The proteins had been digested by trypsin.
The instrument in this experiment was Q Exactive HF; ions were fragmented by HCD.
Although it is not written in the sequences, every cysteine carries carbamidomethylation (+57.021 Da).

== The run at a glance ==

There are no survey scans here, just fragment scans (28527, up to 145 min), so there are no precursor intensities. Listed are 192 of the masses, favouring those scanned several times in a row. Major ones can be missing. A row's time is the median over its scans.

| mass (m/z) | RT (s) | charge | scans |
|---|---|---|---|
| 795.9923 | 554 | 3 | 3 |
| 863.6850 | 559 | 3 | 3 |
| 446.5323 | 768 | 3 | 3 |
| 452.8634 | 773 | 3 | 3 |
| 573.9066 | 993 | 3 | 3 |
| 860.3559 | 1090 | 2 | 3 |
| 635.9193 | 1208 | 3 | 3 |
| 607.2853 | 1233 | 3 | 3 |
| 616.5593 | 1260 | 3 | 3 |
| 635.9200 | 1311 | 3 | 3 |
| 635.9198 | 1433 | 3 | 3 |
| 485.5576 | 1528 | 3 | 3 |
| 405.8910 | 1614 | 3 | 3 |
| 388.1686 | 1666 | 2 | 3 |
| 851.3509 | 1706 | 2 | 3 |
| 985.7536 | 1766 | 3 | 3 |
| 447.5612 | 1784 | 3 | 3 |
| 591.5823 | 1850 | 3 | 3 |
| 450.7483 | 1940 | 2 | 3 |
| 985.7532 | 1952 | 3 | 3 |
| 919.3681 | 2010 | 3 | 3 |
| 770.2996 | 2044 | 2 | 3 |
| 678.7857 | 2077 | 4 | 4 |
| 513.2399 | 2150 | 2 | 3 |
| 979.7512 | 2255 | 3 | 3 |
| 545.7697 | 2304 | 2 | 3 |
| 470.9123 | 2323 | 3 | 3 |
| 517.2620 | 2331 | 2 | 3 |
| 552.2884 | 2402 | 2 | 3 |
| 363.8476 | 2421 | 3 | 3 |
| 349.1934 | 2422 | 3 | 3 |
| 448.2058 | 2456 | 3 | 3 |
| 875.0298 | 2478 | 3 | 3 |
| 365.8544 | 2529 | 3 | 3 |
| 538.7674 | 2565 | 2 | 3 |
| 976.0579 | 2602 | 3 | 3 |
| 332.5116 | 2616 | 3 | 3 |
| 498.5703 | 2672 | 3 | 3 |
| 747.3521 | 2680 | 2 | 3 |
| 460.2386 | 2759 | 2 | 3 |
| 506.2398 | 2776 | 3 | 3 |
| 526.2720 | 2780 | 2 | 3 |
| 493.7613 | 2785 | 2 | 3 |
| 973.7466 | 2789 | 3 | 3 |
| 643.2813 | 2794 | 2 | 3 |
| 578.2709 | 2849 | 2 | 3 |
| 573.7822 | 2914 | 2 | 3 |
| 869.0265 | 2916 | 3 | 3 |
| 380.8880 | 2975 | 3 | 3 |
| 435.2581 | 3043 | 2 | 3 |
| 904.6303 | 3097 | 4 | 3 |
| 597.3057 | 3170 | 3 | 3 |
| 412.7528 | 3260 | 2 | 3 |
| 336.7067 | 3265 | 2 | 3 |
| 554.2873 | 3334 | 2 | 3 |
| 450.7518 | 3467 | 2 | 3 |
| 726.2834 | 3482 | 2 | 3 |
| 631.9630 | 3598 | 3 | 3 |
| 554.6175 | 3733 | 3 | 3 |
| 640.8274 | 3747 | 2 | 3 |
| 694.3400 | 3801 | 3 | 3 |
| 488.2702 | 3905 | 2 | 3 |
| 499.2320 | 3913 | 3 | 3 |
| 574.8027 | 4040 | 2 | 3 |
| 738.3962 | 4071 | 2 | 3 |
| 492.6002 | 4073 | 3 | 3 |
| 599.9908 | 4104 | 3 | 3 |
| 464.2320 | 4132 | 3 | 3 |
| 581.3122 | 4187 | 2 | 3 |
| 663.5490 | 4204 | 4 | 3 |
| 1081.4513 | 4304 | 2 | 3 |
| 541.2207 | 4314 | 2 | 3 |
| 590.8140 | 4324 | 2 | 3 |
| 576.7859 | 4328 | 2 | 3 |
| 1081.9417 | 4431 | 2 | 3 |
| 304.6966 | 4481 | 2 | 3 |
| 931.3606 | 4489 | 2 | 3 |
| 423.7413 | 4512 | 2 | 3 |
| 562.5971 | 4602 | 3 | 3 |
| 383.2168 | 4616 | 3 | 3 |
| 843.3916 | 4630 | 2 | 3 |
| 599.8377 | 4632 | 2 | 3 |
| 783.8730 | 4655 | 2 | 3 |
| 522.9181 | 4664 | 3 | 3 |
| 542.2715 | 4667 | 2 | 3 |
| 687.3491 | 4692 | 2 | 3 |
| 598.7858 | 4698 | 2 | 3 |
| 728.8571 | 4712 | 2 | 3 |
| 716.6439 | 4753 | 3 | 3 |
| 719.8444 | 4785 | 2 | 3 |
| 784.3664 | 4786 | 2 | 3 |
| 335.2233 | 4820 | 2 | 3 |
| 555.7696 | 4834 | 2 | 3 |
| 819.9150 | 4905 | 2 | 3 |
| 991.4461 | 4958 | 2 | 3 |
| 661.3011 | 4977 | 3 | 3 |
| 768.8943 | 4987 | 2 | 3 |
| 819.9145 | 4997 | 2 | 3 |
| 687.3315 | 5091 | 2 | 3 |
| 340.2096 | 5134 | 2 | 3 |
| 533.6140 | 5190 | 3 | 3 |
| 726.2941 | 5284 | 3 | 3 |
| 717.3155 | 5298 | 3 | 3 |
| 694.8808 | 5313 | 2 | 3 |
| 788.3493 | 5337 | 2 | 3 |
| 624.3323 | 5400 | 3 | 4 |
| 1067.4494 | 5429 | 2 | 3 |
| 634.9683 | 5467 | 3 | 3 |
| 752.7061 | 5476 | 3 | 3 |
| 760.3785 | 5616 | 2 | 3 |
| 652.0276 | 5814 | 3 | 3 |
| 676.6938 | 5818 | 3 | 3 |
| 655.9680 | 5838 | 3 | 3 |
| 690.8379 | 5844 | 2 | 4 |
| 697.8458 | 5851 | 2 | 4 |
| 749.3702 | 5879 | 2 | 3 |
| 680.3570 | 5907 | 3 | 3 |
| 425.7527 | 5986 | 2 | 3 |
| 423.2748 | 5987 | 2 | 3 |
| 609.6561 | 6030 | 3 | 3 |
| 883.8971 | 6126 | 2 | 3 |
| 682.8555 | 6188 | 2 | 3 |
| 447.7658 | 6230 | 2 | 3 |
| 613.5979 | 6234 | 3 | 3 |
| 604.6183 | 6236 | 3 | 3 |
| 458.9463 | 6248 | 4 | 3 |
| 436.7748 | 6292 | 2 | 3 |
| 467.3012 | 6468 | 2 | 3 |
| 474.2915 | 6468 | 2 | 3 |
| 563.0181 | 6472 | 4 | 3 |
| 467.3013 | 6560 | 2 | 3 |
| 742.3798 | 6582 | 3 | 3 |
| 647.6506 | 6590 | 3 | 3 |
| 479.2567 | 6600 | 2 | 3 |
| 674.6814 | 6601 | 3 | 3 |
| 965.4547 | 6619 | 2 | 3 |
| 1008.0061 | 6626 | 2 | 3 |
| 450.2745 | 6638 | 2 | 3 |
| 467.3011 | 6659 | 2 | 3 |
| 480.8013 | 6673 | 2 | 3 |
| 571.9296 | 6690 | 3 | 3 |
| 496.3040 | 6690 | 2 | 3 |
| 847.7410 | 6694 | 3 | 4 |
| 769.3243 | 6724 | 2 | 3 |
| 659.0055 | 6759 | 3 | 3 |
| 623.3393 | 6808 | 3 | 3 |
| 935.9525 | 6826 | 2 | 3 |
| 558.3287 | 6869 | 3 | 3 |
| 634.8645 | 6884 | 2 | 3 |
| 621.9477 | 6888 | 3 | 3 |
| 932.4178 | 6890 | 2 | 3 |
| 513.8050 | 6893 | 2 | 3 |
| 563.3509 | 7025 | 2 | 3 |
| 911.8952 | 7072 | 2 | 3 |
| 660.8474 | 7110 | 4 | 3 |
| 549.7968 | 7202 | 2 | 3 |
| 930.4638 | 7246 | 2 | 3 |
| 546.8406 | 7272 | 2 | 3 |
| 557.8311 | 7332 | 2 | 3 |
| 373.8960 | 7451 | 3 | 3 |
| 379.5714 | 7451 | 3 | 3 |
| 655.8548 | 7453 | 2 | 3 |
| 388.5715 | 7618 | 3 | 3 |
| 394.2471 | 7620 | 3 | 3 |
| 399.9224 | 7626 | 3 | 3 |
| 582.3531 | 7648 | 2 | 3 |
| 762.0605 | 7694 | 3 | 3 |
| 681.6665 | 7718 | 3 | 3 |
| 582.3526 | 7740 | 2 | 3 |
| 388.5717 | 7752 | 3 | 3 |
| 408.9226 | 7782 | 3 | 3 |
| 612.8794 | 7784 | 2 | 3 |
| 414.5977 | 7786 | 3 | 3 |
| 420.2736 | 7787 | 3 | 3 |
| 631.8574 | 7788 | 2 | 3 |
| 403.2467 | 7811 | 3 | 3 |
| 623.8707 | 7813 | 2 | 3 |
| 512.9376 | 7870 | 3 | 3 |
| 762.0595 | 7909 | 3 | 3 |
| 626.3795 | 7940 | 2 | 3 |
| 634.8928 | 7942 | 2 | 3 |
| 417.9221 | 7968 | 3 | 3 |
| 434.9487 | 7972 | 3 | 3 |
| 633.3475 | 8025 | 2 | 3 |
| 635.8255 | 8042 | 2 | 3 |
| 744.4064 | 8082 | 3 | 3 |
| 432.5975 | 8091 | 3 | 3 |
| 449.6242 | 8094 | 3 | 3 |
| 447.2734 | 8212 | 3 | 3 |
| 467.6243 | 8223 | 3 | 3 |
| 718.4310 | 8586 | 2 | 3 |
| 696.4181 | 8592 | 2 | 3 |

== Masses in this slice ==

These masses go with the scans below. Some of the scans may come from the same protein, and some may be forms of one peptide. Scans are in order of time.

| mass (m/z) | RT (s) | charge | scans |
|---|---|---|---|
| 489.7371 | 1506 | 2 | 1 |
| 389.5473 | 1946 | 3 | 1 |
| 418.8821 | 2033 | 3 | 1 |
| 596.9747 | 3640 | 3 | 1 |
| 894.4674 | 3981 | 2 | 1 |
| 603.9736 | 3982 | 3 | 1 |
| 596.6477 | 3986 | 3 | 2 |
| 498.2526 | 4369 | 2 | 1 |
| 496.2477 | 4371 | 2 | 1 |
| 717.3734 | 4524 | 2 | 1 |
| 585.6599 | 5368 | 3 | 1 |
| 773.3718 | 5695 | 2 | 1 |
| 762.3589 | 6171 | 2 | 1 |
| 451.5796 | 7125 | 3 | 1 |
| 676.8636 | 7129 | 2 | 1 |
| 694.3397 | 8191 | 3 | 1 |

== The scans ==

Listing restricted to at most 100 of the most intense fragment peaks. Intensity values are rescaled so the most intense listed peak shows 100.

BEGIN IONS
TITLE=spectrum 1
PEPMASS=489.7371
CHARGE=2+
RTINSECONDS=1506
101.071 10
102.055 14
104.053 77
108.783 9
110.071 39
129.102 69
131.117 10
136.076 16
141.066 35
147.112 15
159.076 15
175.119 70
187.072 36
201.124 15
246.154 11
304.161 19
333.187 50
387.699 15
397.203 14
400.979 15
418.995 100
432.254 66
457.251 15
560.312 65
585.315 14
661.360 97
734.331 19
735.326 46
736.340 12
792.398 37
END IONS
Interpreted peaks: y_6 at 661.360 | M immonium at 104.053 | y_1 at 175.119 | y_4 at 432.254 | y_5 at 560.312 | y_3 at 333.187 | y_7 at 792.398 | b_2 at 187.072 | y_7-H2O++ at 387.699 | a_2 at 159.076 | y_2 at 246.154 | Q immonium at 101.071
Best match: ADMTQVSAR
Probability correct: 99%
Not ruled out: none in contention

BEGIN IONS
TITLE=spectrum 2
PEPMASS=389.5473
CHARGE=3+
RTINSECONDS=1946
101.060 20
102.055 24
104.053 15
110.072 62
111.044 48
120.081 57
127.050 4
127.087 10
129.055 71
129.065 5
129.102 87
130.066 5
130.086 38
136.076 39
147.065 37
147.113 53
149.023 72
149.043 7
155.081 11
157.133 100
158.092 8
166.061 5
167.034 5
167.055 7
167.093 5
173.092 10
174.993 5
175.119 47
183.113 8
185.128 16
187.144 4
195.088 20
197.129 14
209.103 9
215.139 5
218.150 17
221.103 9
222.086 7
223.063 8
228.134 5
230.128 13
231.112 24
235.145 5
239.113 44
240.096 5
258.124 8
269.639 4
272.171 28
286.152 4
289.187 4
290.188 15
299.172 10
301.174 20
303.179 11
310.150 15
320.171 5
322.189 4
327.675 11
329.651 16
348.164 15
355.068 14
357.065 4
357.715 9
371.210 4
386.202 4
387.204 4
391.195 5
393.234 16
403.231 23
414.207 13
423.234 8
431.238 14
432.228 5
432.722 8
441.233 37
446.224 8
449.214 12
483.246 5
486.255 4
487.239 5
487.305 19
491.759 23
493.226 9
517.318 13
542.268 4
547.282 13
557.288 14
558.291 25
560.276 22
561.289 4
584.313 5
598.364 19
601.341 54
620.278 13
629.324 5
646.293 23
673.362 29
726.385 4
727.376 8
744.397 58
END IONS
Interpreted peaks: a_2 at 157.133 | H immonium at 110.072 | y_6 at 744.397 | y_1 at 175.119 | y_7++ at 441.233 | y_5 at 673.362 | E immonium at 102.055 | y_8++ at 491.759 | y_4 at 560.276 | b_2 at 185.128 | THA internal at 310.150 | y_3 at 431.238 | y_3-NH3 at 414.207 | y_2 at 303.179 | y_1-NH3 at 158.092 | b_4 at 423.234 | y_6-NH3 at 727.376 | y_7-NH3++ at 432.722 | y_7-H2O++ at 432.228 | y_8-NH3++ at 483.246 | HAL internal at 322.189 | y_4-H2O at 542.268 | y_2-NH3 at 286.152 | y_6-H2O at 726.385
Best match: ALTHALEQQR
Probability correct: 99%
Not ruled out: none in contention

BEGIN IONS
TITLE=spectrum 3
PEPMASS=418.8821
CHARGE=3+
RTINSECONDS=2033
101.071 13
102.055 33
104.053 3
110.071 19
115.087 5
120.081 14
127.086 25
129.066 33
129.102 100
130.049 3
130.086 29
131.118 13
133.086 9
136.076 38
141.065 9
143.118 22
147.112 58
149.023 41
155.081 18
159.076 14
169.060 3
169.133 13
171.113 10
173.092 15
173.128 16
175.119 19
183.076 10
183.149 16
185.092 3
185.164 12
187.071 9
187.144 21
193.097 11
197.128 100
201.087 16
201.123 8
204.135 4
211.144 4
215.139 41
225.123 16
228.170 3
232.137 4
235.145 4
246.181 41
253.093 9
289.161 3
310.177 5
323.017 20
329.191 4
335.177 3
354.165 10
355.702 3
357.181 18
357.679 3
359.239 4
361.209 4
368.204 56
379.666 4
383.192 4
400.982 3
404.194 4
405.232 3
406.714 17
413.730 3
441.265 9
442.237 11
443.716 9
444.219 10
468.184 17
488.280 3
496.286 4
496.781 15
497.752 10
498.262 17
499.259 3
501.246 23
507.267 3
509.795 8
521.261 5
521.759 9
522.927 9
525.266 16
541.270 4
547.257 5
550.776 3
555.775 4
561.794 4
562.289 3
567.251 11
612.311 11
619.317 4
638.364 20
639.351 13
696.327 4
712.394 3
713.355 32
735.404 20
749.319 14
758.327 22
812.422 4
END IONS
Interpreted peaks: y_1-H2O at 129.102 | y_1 at 147.112 | a_2 at 215.139 | y_2 at 246.181 | a_1 at 102.055 | y_6 at 713.355 | y_1-NH3 at 130.086 | H immonium at 110.071 | y_6++ at 357.181 | y_7++ at 406.714 | TNHD internal at 468.184 | y_4 at 498.262 | b_2-H2O at 225.123 | y_8++ at 442.237 | y_5 at 612.311 | b_3-H2O at 354.165 | y_9-H2O++ at 497.752 | y_7 at 812.422 | y_3 at 361.209 | y_6-NH3 at 696.327 | y_2-H2O at 228.170
Best match: EIEAVTNHDVK
Probability correct: 99%
Not ruled out: none in contention

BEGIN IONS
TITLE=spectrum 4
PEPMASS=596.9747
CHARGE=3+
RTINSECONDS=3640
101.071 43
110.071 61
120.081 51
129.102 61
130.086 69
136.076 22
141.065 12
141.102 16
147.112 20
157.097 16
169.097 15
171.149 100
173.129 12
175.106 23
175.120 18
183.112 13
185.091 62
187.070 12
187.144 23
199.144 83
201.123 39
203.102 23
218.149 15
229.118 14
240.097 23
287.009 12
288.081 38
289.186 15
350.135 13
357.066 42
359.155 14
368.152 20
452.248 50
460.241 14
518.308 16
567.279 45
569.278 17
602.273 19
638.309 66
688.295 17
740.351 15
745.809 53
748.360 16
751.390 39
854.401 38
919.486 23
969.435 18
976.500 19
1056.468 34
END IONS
Interpreted peaks: a_2 at 171.149 | b_2 at 199.144 | y_1-NH3 at 130.086 | y_6 at 638.309 | y_1-H2O at 129.102 | y_4 at 452.248 | y_5 at 567.279 | Q immonium at 101.071 | y_2-NH3 at 201.123 | y_7 at 751.390 | y_9 at 919.486 | Y immonium at 136.076 | y_1 at 147.112 | y_10 at 976.500 | PA-CO internal at 141.102 | y_3 at 289.186 | y_2 at 218.149 | PA internal at 169.097 | ATDA internal at 359.155 | y_9++ at 460.241 | AN(deam)Y internal at 350.135 | DA internal at 187.070
Best match: VVATDAQQGPALAN(deam)YAAK
Probability correct: 99%
Not ruled out: none in contention

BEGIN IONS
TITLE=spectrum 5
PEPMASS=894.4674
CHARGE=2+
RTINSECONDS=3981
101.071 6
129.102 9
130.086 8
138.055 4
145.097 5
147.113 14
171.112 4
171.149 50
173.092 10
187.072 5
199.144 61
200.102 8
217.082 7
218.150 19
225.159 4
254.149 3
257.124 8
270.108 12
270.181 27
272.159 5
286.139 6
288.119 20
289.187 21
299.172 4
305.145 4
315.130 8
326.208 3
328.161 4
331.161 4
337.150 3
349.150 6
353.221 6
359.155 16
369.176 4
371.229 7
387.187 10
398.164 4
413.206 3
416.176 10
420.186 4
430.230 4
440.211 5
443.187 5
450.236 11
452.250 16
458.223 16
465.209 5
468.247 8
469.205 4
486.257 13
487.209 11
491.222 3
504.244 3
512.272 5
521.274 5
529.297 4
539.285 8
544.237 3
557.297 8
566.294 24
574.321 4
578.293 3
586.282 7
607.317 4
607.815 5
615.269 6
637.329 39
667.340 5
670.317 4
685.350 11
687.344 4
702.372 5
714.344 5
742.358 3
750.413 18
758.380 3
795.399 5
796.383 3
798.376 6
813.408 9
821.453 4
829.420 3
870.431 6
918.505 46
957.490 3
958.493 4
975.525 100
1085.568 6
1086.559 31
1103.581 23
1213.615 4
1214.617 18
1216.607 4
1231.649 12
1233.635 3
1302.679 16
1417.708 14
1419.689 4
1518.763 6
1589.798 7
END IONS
Against scan 4, this peptide measures about 0.98 Da lighter. Shared peaks include scan 4's b_2, y_1, y_2, y_3 and y_4. Moved by the same mass: that scan's y_5 to 566.294, y_6 to 637.329, y_7 to 750.413, y_9 to 918.505, y_10 to 975.525.
Interpreted peaks: y_10 at 975.525 | b_2 at 199.144 | a_2 at 171.149 | y_9 at 918.505 | y_6 at 637.329 | y_11-NH3 at 1086.559 | b_3 at 270.181 | y_5 at 566.294 | y_11 at 1103.581 | y_3 at 289.187 | ATD internal at 288.119 | y_2 at 218.150 | y_12-NH3 at 1214.617 | y_7 at 750.413 | y_4 at 452.250 | y_13 at 1302.679 | ATDA internal at 359.155 | y_1 at 147.113 | y_14 at 1417.708 | b_5 at 486.257 | y_12 at 1231.649 | ATD-H2O internal at 270.108 | b_7 at 685.350 | VATD internal at 387.187 | AT internal at 173.092 | TDAQ internal at 416.176 | b_8 at 813.408 | y_1-H2O at 129.102 | b_6-H2O at 539.285 | b_6 at 557.297 | DAQ internal at 315.130 | QQ internal at 257.124 | AQ internal at 200.102 | b_5-H2O at 468.247 | y_1-NH3 at 130.086 | TD internal at 217.082 | y_16 at 1589.798 | b_4 at 371.229 | ANY internal at 349.150 | y_15 at 1518.763 | b_9 at 870.431 | b_4-H2O at 353.221 | Q immonium at 101.071 | b_7-H2O at 667.340 | y_12-NH3++ at 607.815 | y_16++ at 795.399 | y_3-NH3 at 272.159 | DAQQ internal at 443.187 | AT-CO internal at 145.097 | DA internal at 187.072 | y_8 at 821.453 | AQQ internal at 328.161 | LAN internal at 299.172 | a_6 at 529.297 | VA internal at 171.112 | ANYA internal at 420.186 | y_10-NH3 at 958.493 | b_8-NH3 at 796.383
Best match: VVATDAQQGPALANYAAK
Probability correct: 99%
Not ruled out: none in contention

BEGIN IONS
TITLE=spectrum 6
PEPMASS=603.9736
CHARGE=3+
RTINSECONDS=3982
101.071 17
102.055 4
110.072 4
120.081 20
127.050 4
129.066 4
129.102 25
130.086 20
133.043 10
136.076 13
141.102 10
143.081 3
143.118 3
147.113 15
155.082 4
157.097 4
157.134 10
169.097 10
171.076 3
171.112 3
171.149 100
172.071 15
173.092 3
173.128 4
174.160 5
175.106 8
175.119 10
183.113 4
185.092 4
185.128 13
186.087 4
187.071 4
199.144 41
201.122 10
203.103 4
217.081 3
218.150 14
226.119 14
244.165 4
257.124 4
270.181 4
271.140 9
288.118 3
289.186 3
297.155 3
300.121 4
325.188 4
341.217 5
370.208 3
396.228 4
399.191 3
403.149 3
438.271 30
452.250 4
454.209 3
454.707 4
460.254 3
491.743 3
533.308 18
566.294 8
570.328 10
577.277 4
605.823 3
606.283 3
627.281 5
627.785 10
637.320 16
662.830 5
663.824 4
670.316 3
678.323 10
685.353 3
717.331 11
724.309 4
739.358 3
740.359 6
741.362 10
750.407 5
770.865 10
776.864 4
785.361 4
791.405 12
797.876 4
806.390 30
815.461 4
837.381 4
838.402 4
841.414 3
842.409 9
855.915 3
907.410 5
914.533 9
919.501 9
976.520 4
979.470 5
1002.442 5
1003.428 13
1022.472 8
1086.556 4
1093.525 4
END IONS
Interpreted peaks: none
Best match: not identified

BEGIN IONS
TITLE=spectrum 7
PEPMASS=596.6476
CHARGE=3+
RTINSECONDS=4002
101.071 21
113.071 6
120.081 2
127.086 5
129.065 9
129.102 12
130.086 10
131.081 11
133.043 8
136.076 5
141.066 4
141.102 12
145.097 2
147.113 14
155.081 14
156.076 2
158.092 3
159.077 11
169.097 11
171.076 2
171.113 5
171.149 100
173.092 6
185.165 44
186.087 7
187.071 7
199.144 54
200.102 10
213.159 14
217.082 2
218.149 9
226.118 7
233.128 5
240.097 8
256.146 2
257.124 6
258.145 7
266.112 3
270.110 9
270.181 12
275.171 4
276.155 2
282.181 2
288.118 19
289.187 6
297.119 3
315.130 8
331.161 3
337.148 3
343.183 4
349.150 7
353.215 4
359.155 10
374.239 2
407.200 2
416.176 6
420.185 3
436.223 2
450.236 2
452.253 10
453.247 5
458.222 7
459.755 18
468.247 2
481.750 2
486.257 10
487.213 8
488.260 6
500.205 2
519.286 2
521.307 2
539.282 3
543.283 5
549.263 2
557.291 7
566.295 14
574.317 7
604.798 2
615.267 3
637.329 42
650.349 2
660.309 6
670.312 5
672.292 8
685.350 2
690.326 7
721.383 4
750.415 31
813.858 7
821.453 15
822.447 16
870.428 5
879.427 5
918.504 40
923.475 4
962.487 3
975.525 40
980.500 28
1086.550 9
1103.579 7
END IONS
Same neutral mass as scan 5, at another charge and at about the same time. Recurring here: that scan's y_4, y_5, y_6, y_7, y_8, y_9, y_10 and y_11.
Interpreted peaks: a_2 at 171.149 | b_2 at 199.144 | y_6 at 637.329 | y_9 at 918.504 | y_10 at 975.525 | y_7 at 750.415 | Q immonium at 101.071 | ATD internal at 288.118 | y_9++ at 459.755 | y_8 at 821.453 | y_1 at 147.113 | GP internal at 155.081 | y_5 at 566.295 | b_3 at 270.181 | y_1-H2O at 129.102 | PA-CO internal at 141.102 | PA internal at 169.097 | DA-CO internal at 159.077 | y_4 at 452.253 | AQ internal at 200.102 | ATDA internal at 359.155 | y_1-NH3 at 130.086 | b_5 at 486.257 | y_11-NH3 at 1086.550 | ATD-H2O internal at 270.110 | y_2 at 218.149 | DAQ internal at 315.130 | ANY internal at 349.150 | b_6 at 557.291 | QG internal at 186.087 | GPA internal at 226.118 | DA internal at 187.071 | y_11 at 1103.579 | y_3 at 289.187 | AT internal at 173.092 | QQ internal at 257.124 | TDAQ internal at 416.176 | b_9 at 870.428 | Y immonium at 136.076 | VA internal at 171.113 | GP-CO internal at 127.086 | b_4-H2O at 353.215 | b_6-H2O at 539.282 | ANYA internal at 420.185 | QG-CO internal at 158.092 | b_7 at 685.350 | TD internal at 217.082 | PAL internal at 282.181 | b_5-H2O at 468.247 | y_5-NH3 at 549.263 | y_3++ at 145.097
Best match: VVATDAQQGPALANYAAK
Probability correct: 99%
Not ruled out: none in contention

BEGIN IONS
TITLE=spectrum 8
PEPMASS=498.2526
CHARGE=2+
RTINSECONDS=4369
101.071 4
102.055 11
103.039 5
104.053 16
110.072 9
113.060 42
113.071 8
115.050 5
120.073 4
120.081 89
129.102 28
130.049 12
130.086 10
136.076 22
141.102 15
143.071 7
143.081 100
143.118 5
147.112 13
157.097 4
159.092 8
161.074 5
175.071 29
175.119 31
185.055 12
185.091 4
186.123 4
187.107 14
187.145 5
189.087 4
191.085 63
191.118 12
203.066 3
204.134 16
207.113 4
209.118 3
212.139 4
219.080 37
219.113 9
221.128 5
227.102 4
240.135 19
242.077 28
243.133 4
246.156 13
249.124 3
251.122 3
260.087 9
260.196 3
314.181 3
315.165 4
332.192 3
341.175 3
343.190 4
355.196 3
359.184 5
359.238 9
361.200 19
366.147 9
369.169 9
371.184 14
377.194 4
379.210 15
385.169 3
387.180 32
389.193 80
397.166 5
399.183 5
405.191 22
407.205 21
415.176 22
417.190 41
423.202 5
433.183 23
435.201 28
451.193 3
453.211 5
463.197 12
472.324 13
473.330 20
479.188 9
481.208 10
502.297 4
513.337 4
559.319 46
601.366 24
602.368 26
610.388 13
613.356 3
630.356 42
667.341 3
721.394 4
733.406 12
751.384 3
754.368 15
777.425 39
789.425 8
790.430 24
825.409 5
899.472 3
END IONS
Interpreted peaks: F immonium at 120.081 | a_2 at 191.085 | y_6 at 559.319 | y_7 at 630.356 | y_8 at 777.425 | b_2 at 219.080 | y_1-H2O at 129.102 | M immonium at 104.053 | y_2 at 204.134 | y_2-NH3 at 187.107 | y_1 at 147.112 | y_1-NH3 at 130.086 | b_3 at 366.147 | y_3-NH3 at 315.165 | y_5 at 502.297 | Q immonium at 101.071 | y_2-H2O at 186.123 | y_3 at 332.192 | y_3-H2O at 314.181
Best match: SMFAGLGQGK
Probability correct: 99%
Not ruled out: none in contention

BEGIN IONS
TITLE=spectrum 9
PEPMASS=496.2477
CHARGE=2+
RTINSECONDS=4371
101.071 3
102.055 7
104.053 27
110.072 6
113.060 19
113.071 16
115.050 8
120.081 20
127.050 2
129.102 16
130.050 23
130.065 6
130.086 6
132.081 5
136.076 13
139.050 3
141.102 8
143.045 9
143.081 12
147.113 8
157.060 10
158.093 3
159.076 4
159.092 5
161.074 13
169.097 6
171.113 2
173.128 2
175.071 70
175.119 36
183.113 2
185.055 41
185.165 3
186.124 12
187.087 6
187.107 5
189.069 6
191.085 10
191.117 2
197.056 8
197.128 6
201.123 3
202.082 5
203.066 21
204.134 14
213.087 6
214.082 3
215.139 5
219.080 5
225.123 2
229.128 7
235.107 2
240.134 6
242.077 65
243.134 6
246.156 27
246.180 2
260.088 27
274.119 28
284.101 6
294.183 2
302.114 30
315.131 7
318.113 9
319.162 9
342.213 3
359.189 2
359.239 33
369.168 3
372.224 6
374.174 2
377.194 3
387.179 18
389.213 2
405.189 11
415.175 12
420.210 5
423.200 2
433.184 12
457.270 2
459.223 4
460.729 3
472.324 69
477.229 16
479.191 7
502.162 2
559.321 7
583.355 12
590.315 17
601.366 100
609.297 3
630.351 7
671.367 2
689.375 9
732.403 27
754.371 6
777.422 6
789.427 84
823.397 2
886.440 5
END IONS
Interpreted peaks: y_5 at 601.366 | y_7 at 789.427 | a_2 at 175.071 | y_4 at 472.324 | b_3-H2O at 242.077 | b_2-H2O at 185.055 | y_1 at 175.119 | y_3 at 359.239 | y_2 at 246.156 | M immonium at 104.053 | y_6 at 732.403 | b_3 at 260.088 | b_2 at 203.066 | GM-CO internal at 161.074 | y_5-H2O at 583.355 | GME internal at 318.113 | E immonium at 102.055 | y_2-NH3 at 229.128 | GM internal at 189.069 | EL internal at 243.134 | EL-CO internal at 215.139 | y_3-NH3 at 342.213 | y_1-NH3 at 158.093 | b_5-H2O at 502.162 | MEL internal at 374.174 | EL-H2O internal at 225.123
Best match: DSGMELLAR
Probability correct: 99%
Not ruled out: none in contention

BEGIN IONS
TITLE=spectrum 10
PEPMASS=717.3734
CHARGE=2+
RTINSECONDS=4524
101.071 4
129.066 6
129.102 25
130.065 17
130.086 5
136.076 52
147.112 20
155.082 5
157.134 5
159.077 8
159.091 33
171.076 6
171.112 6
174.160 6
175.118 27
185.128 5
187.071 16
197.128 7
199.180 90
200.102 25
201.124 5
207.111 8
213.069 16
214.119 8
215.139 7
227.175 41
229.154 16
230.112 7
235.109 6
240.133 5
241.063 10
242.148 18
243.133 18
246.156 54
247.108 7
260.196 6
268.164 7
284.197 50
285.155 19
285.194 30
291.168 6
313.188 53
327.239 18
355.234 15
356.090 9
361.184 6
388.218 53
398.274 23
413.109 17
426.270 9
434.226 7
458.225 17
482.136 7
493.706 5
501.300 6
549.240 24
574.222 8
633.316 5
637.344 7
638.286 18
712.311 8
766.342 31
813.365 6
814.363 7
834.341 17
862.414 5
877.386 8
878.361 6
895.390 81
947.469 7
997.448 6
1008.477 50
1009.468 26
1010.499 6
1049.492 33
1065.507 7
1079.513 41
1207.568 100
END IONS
Interpreted peaks: y_11 at 1207.568 | a_2 at 199.180 | y_7 at 895.390 | y_2 at 246.156 | LGAA internal at 313.188 | Y immonium at 136.076 | b_3 at 284.197 | y_8 at 1008.477 | b_2 at 227.175 | y_9 at 1079.513 | y_6 at 766.342 | y_1 at 175.118 | GAA internal at 200.102 | a_5 at 398.274 | y_5 at 638.286 | a_4 at 327.239 | IE internal at 243.133 | LGA internal at 242.148 | DA internal at 187.071 | b_4 at 355.234 | b_5 at 426.270 | DA-CO internal at 159.077 | y_7-H2O at 877.386 | IE-CO internal at 215.139 | y_3 at 361.184 | GA internal at 129.066 | LG internal at 171.112 | y_7-NH3 at 878.361 | AI internal at 185.128 | AI-CO internal at 157.134 | Q immonium at 101.071
Best match: ILGAAIEQNYDAR
Probability correct: 99%
Not ruled out: none in contention

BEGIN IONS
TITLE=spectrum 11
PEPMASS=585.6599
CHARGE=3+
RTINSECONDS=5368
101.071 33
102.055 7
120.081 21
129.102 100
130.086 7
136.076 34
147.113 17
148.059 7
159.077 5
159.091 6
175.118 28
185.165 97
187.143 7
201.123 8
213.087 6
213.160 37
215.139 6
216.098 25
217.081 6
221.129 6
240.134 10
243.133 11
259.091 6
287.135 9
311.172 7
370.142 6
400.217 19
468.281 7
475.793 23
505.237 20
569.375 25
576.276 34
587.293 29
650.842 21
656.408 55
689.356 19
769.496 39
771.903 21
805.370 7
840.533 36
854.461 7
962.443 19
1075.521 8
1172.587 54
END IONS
Interpreted peaks: a_2 at 185.165 | y_11 at 1172.587 | b_2 at 213.160 | y_5 at 576.276 | y_1 at 175.118 | y_12++ at 650.842 | y_14++ at 771.903 | y_4 at 505.237 | y_6 at 689.356 | y_9 at 962.443 | y_2-NH3 at 287.135 | y_10 at 1075.521 | E immonium at 102.055 | LEKP internal at 468.281
Best match: LVLEKPLGTDLASNER
Probability correct: 99%
Not ruled out: none in contention

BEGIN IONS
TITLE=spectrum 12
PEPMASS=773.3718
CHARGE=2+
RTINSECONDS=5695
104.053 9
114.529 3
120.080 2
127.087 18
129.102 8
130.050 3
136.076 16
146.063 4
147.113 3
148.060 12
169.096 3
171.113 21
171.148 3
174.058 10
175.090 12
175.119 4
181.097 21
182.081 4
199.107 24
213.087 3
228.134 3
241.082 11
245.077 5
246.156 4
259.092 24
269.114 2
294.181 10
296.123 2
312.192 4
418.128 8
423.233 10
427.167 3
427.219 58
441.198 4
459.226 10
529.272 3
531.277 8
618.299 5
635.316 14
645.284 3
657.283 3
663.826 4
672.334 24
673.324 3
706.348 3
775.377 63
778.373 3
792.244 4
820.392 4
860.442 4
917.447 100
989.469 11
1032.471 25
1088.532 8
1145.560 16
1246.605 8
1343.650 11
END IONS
Interpreted peaks: y_8 at 917.447 | PTLD internal at 427.219 | y_9 at 1032.471 | y_12++ at 672.334 | y_10 at 1145.560 | y_5 at 635.316 | a_2 at 175.090 | y_12 at 1343.650 | y_8++ at 459.226 | PTL-H2O internal at 294.181 | y_3 at 423.233 | M immonium at 104.053 | y_11 at 1246.605 | y_1 at 175.119 | PTL internal at 312.192 | y_7 at 820.392 | y_12-NH3++ at 663.826 | y_6 at 706.348 | F immonium at 120.080
Best match: AMPTLDPNAPDFTR
Probability correct: 99%
Not ruled out: none in contention

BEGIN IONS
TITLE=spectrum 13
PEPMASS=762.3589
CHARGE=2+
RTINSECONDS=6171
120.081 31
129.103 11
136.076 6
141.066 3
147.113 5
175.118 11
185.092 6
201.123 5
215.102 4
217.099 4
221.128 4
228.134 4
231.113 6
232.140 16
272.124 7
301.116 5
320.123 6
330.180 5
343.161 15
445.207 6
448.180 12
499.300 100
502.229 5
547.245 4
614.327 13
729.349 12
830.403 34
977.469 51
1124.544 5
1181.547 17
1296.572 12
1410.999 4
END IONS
Interpreted peaks: y_5 at 499.300 | y_9 at 977.469 | y_8 at 830.403 | F immonium at 120.081 | y_11 at 1181.547 | y_2 at 232.140 | b_4 at 343.161 | y_6 at 614.327 | y_12 at 1296.572 | y_7 at 729.349 | y_1 at 175.118 | GVD internal at 272.124 | DGF internal at 320.123 | y_10 at 1124.544 | b_6 at 547.245 | b_3 at 228.134 | VD internal at 215.102
Best match: AGVDGFFTDDPAVGR
Probability correct: 99%
Not ruled out: none in contention

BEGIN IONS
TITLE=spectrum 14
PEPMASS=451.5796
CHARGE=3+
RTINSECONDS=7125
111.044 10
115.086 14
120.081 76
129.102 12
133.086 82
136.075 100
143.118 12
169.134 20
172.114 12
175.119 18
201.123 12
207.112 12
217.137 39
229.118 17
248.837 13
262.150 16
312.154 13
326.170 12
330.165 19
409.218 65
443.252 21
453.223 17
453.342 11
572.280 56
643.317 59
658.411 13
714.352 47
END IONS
Interpreted peaks: Y immonium at 136.075 | F immonium at 120.081 | y_3 at 409.218 | y_5 at 643.317 | y_4 at 572.280 | y_6 at 714.352 | b_4 at 443.252 | b_3 at 330.165 | y_1 at 175.119 | b_2 at 229.118 | y_2 at 262.150 | b_3-H2O at 312.154 | a_2 at 201.123
Best match: VETLPVAAYFSR
Probability correct: 99%
Not ruled out: none in contention

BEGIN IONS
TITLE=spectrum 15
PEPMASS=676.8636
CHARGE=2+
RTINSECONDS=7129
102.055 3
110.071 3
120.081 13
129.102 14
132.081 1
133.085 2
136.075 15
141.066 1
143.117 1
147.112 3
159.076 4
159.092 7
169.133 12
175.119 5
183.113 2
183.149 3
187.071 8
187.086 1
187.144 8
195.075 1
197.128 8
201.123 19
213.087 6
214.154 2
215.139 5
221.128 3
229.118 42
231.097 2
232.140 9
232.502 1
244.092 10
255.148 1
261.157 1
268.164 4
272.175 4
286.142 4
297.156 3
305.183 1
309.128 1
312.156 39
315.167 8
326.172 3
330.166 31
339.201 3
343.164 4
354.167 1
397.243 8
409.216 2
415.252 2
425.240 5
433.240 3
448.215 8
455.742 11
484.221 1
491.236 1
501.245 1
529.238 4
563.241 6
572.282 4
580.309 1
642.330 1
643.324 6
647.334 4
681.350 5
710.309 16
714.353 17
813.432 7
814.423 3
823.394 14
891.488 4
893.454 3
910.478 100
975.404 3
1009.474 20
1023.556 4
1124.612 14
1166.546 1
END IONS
Same neutral mass as scan 14, in a different charge state and at about the same time. Shared peaks include scan 14's b_2, b_3, y_1, y_3, y_4, y_5 and y_6.
Interpreted peaks: y_8 at 910.478 | b_2 at 229.118 | b_3-H2O at 312.156 | b_3 at 330.166 | a_2 at 201.123 | y_6 at 714.353 | Y immonium at 136.075 | y_10 at 1124.612 | F immonium at 120.081 | PV-CO internal at 169.133 | y_8++ at 455.742 | PV internal at 197.128 | TL-CO internal at 187.144 | y_7 at 813.432 | ET-H2O internal at 213.087 | y_5 at 643.324 | y_1 at 175.119 | b_4-H2O at 425.240 | TL internal at 215.139 | y_9 at 1023.556 | PVA internal at 268.164 | y_4 at 572.282 | y_8-NH3 at 893.454 | E immonium at 102.055 | PVAA internal at 339.201 | y_3 at 409.216 | ET internal at 231.097
Best match: VETLPVAAYFSR
Probability correct: 99%
Not ruled out: none in contention

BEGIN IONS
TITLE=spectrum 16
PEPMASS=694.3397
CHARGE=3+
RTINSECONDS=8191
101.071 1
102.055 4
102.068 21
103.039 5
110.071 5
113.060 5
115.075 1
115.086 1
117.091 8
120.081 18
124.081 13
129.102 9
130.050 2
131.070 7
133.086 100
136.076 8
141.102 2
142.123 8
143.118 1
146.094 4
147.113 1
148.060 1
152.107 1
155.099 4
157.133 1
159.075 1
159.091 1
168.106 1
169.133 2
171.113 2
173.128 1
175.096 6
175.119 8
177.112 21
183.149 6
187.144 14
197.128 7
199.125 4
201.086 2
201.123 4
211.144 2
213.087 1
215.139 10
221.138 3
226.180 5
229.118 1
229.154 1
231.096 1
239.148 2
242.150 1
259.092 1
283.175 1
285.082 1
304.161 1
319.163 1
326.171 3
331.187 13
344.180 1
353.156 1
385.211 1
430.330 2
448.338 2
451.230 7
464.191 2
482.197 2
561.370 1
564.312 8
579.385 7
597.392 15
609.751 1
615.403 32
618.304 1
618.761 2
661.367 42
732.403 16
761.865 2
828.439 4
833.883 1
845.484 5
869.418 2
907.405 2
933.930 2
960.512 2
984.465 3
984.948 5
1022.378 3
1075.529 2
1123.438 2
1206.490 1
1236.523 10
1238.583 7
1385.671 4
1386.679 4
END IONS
Interpreted peaks: y_5 at 661.367 | F immonium at 120.081 | y_6 at 732.403 | a_2 at 187.144 | y_5++ at 331.187 | b_2 at 215.139 | b_11 at 1236.523 | Y immonium at 136.076 | y_4 at 564.312 | y_1 at 175.119 | y_3 at 451.230 | y_10 at 1238.583 | b_2-H2O at 197.128 | H immonium at 110.071 | y_7 at 845.484 | y_11 isotope at 1386.679 | y_11 at 1385.671 | E immonium at 102.055 | y_17++ at 984.465 | b_3-H2O at 326.171 | y_9 at 1075.529 | y_16++ at 933.930 | y_8 at 960.512 | b_11++ at 618.761 | y_12++ at 761.865 | y_15++ at 869.418 | y_14++ at 833.883 | b_11-H2O++ at 609.751 | y_2 at 304.161 | AGSH internal at 353.156 | b_3 at 344.180
Best match: LTEAGSHFYDDIAPLFER
Probability correct: 99%
Not ruled out: none in contention

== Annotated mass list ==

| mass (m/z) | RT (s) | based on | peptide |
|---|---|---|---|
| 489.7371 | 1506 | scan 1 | ADMTQVSAR |
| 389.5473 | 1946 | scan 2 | ALTHALEQQR |
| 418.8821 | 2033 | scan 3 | EIEAVTNHDVK |
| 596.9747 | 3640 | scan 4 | VVATDAQQGPALAN(deam)YAAK |
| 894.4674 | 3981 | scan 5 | VVATDAQQGPALANYAAK |
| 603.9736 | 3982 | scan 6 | not assigned |
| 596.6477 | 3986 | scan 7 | VVATDAQQGPALANYAAK |
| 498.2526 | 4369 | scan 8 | SMFAGLGQGK |
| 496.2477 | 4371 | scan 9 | DSGMELLAR |
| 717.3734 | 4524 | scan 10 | ILGAAIEQNYDAR |
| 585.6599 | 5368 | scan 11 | LVLEKPLGTDLASNER |
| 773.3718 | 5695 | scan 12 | AMPTLDPNAPDFTR |
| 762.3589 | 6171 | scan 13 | AGVDGFFTDDPAVGR |
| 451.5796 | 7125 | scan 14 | VETLPVAAYFSR |
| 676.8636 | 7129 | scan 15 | VETLPVAAYFSR |
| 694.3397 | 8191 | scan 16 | LTEAGSHFYDDIAPLFER |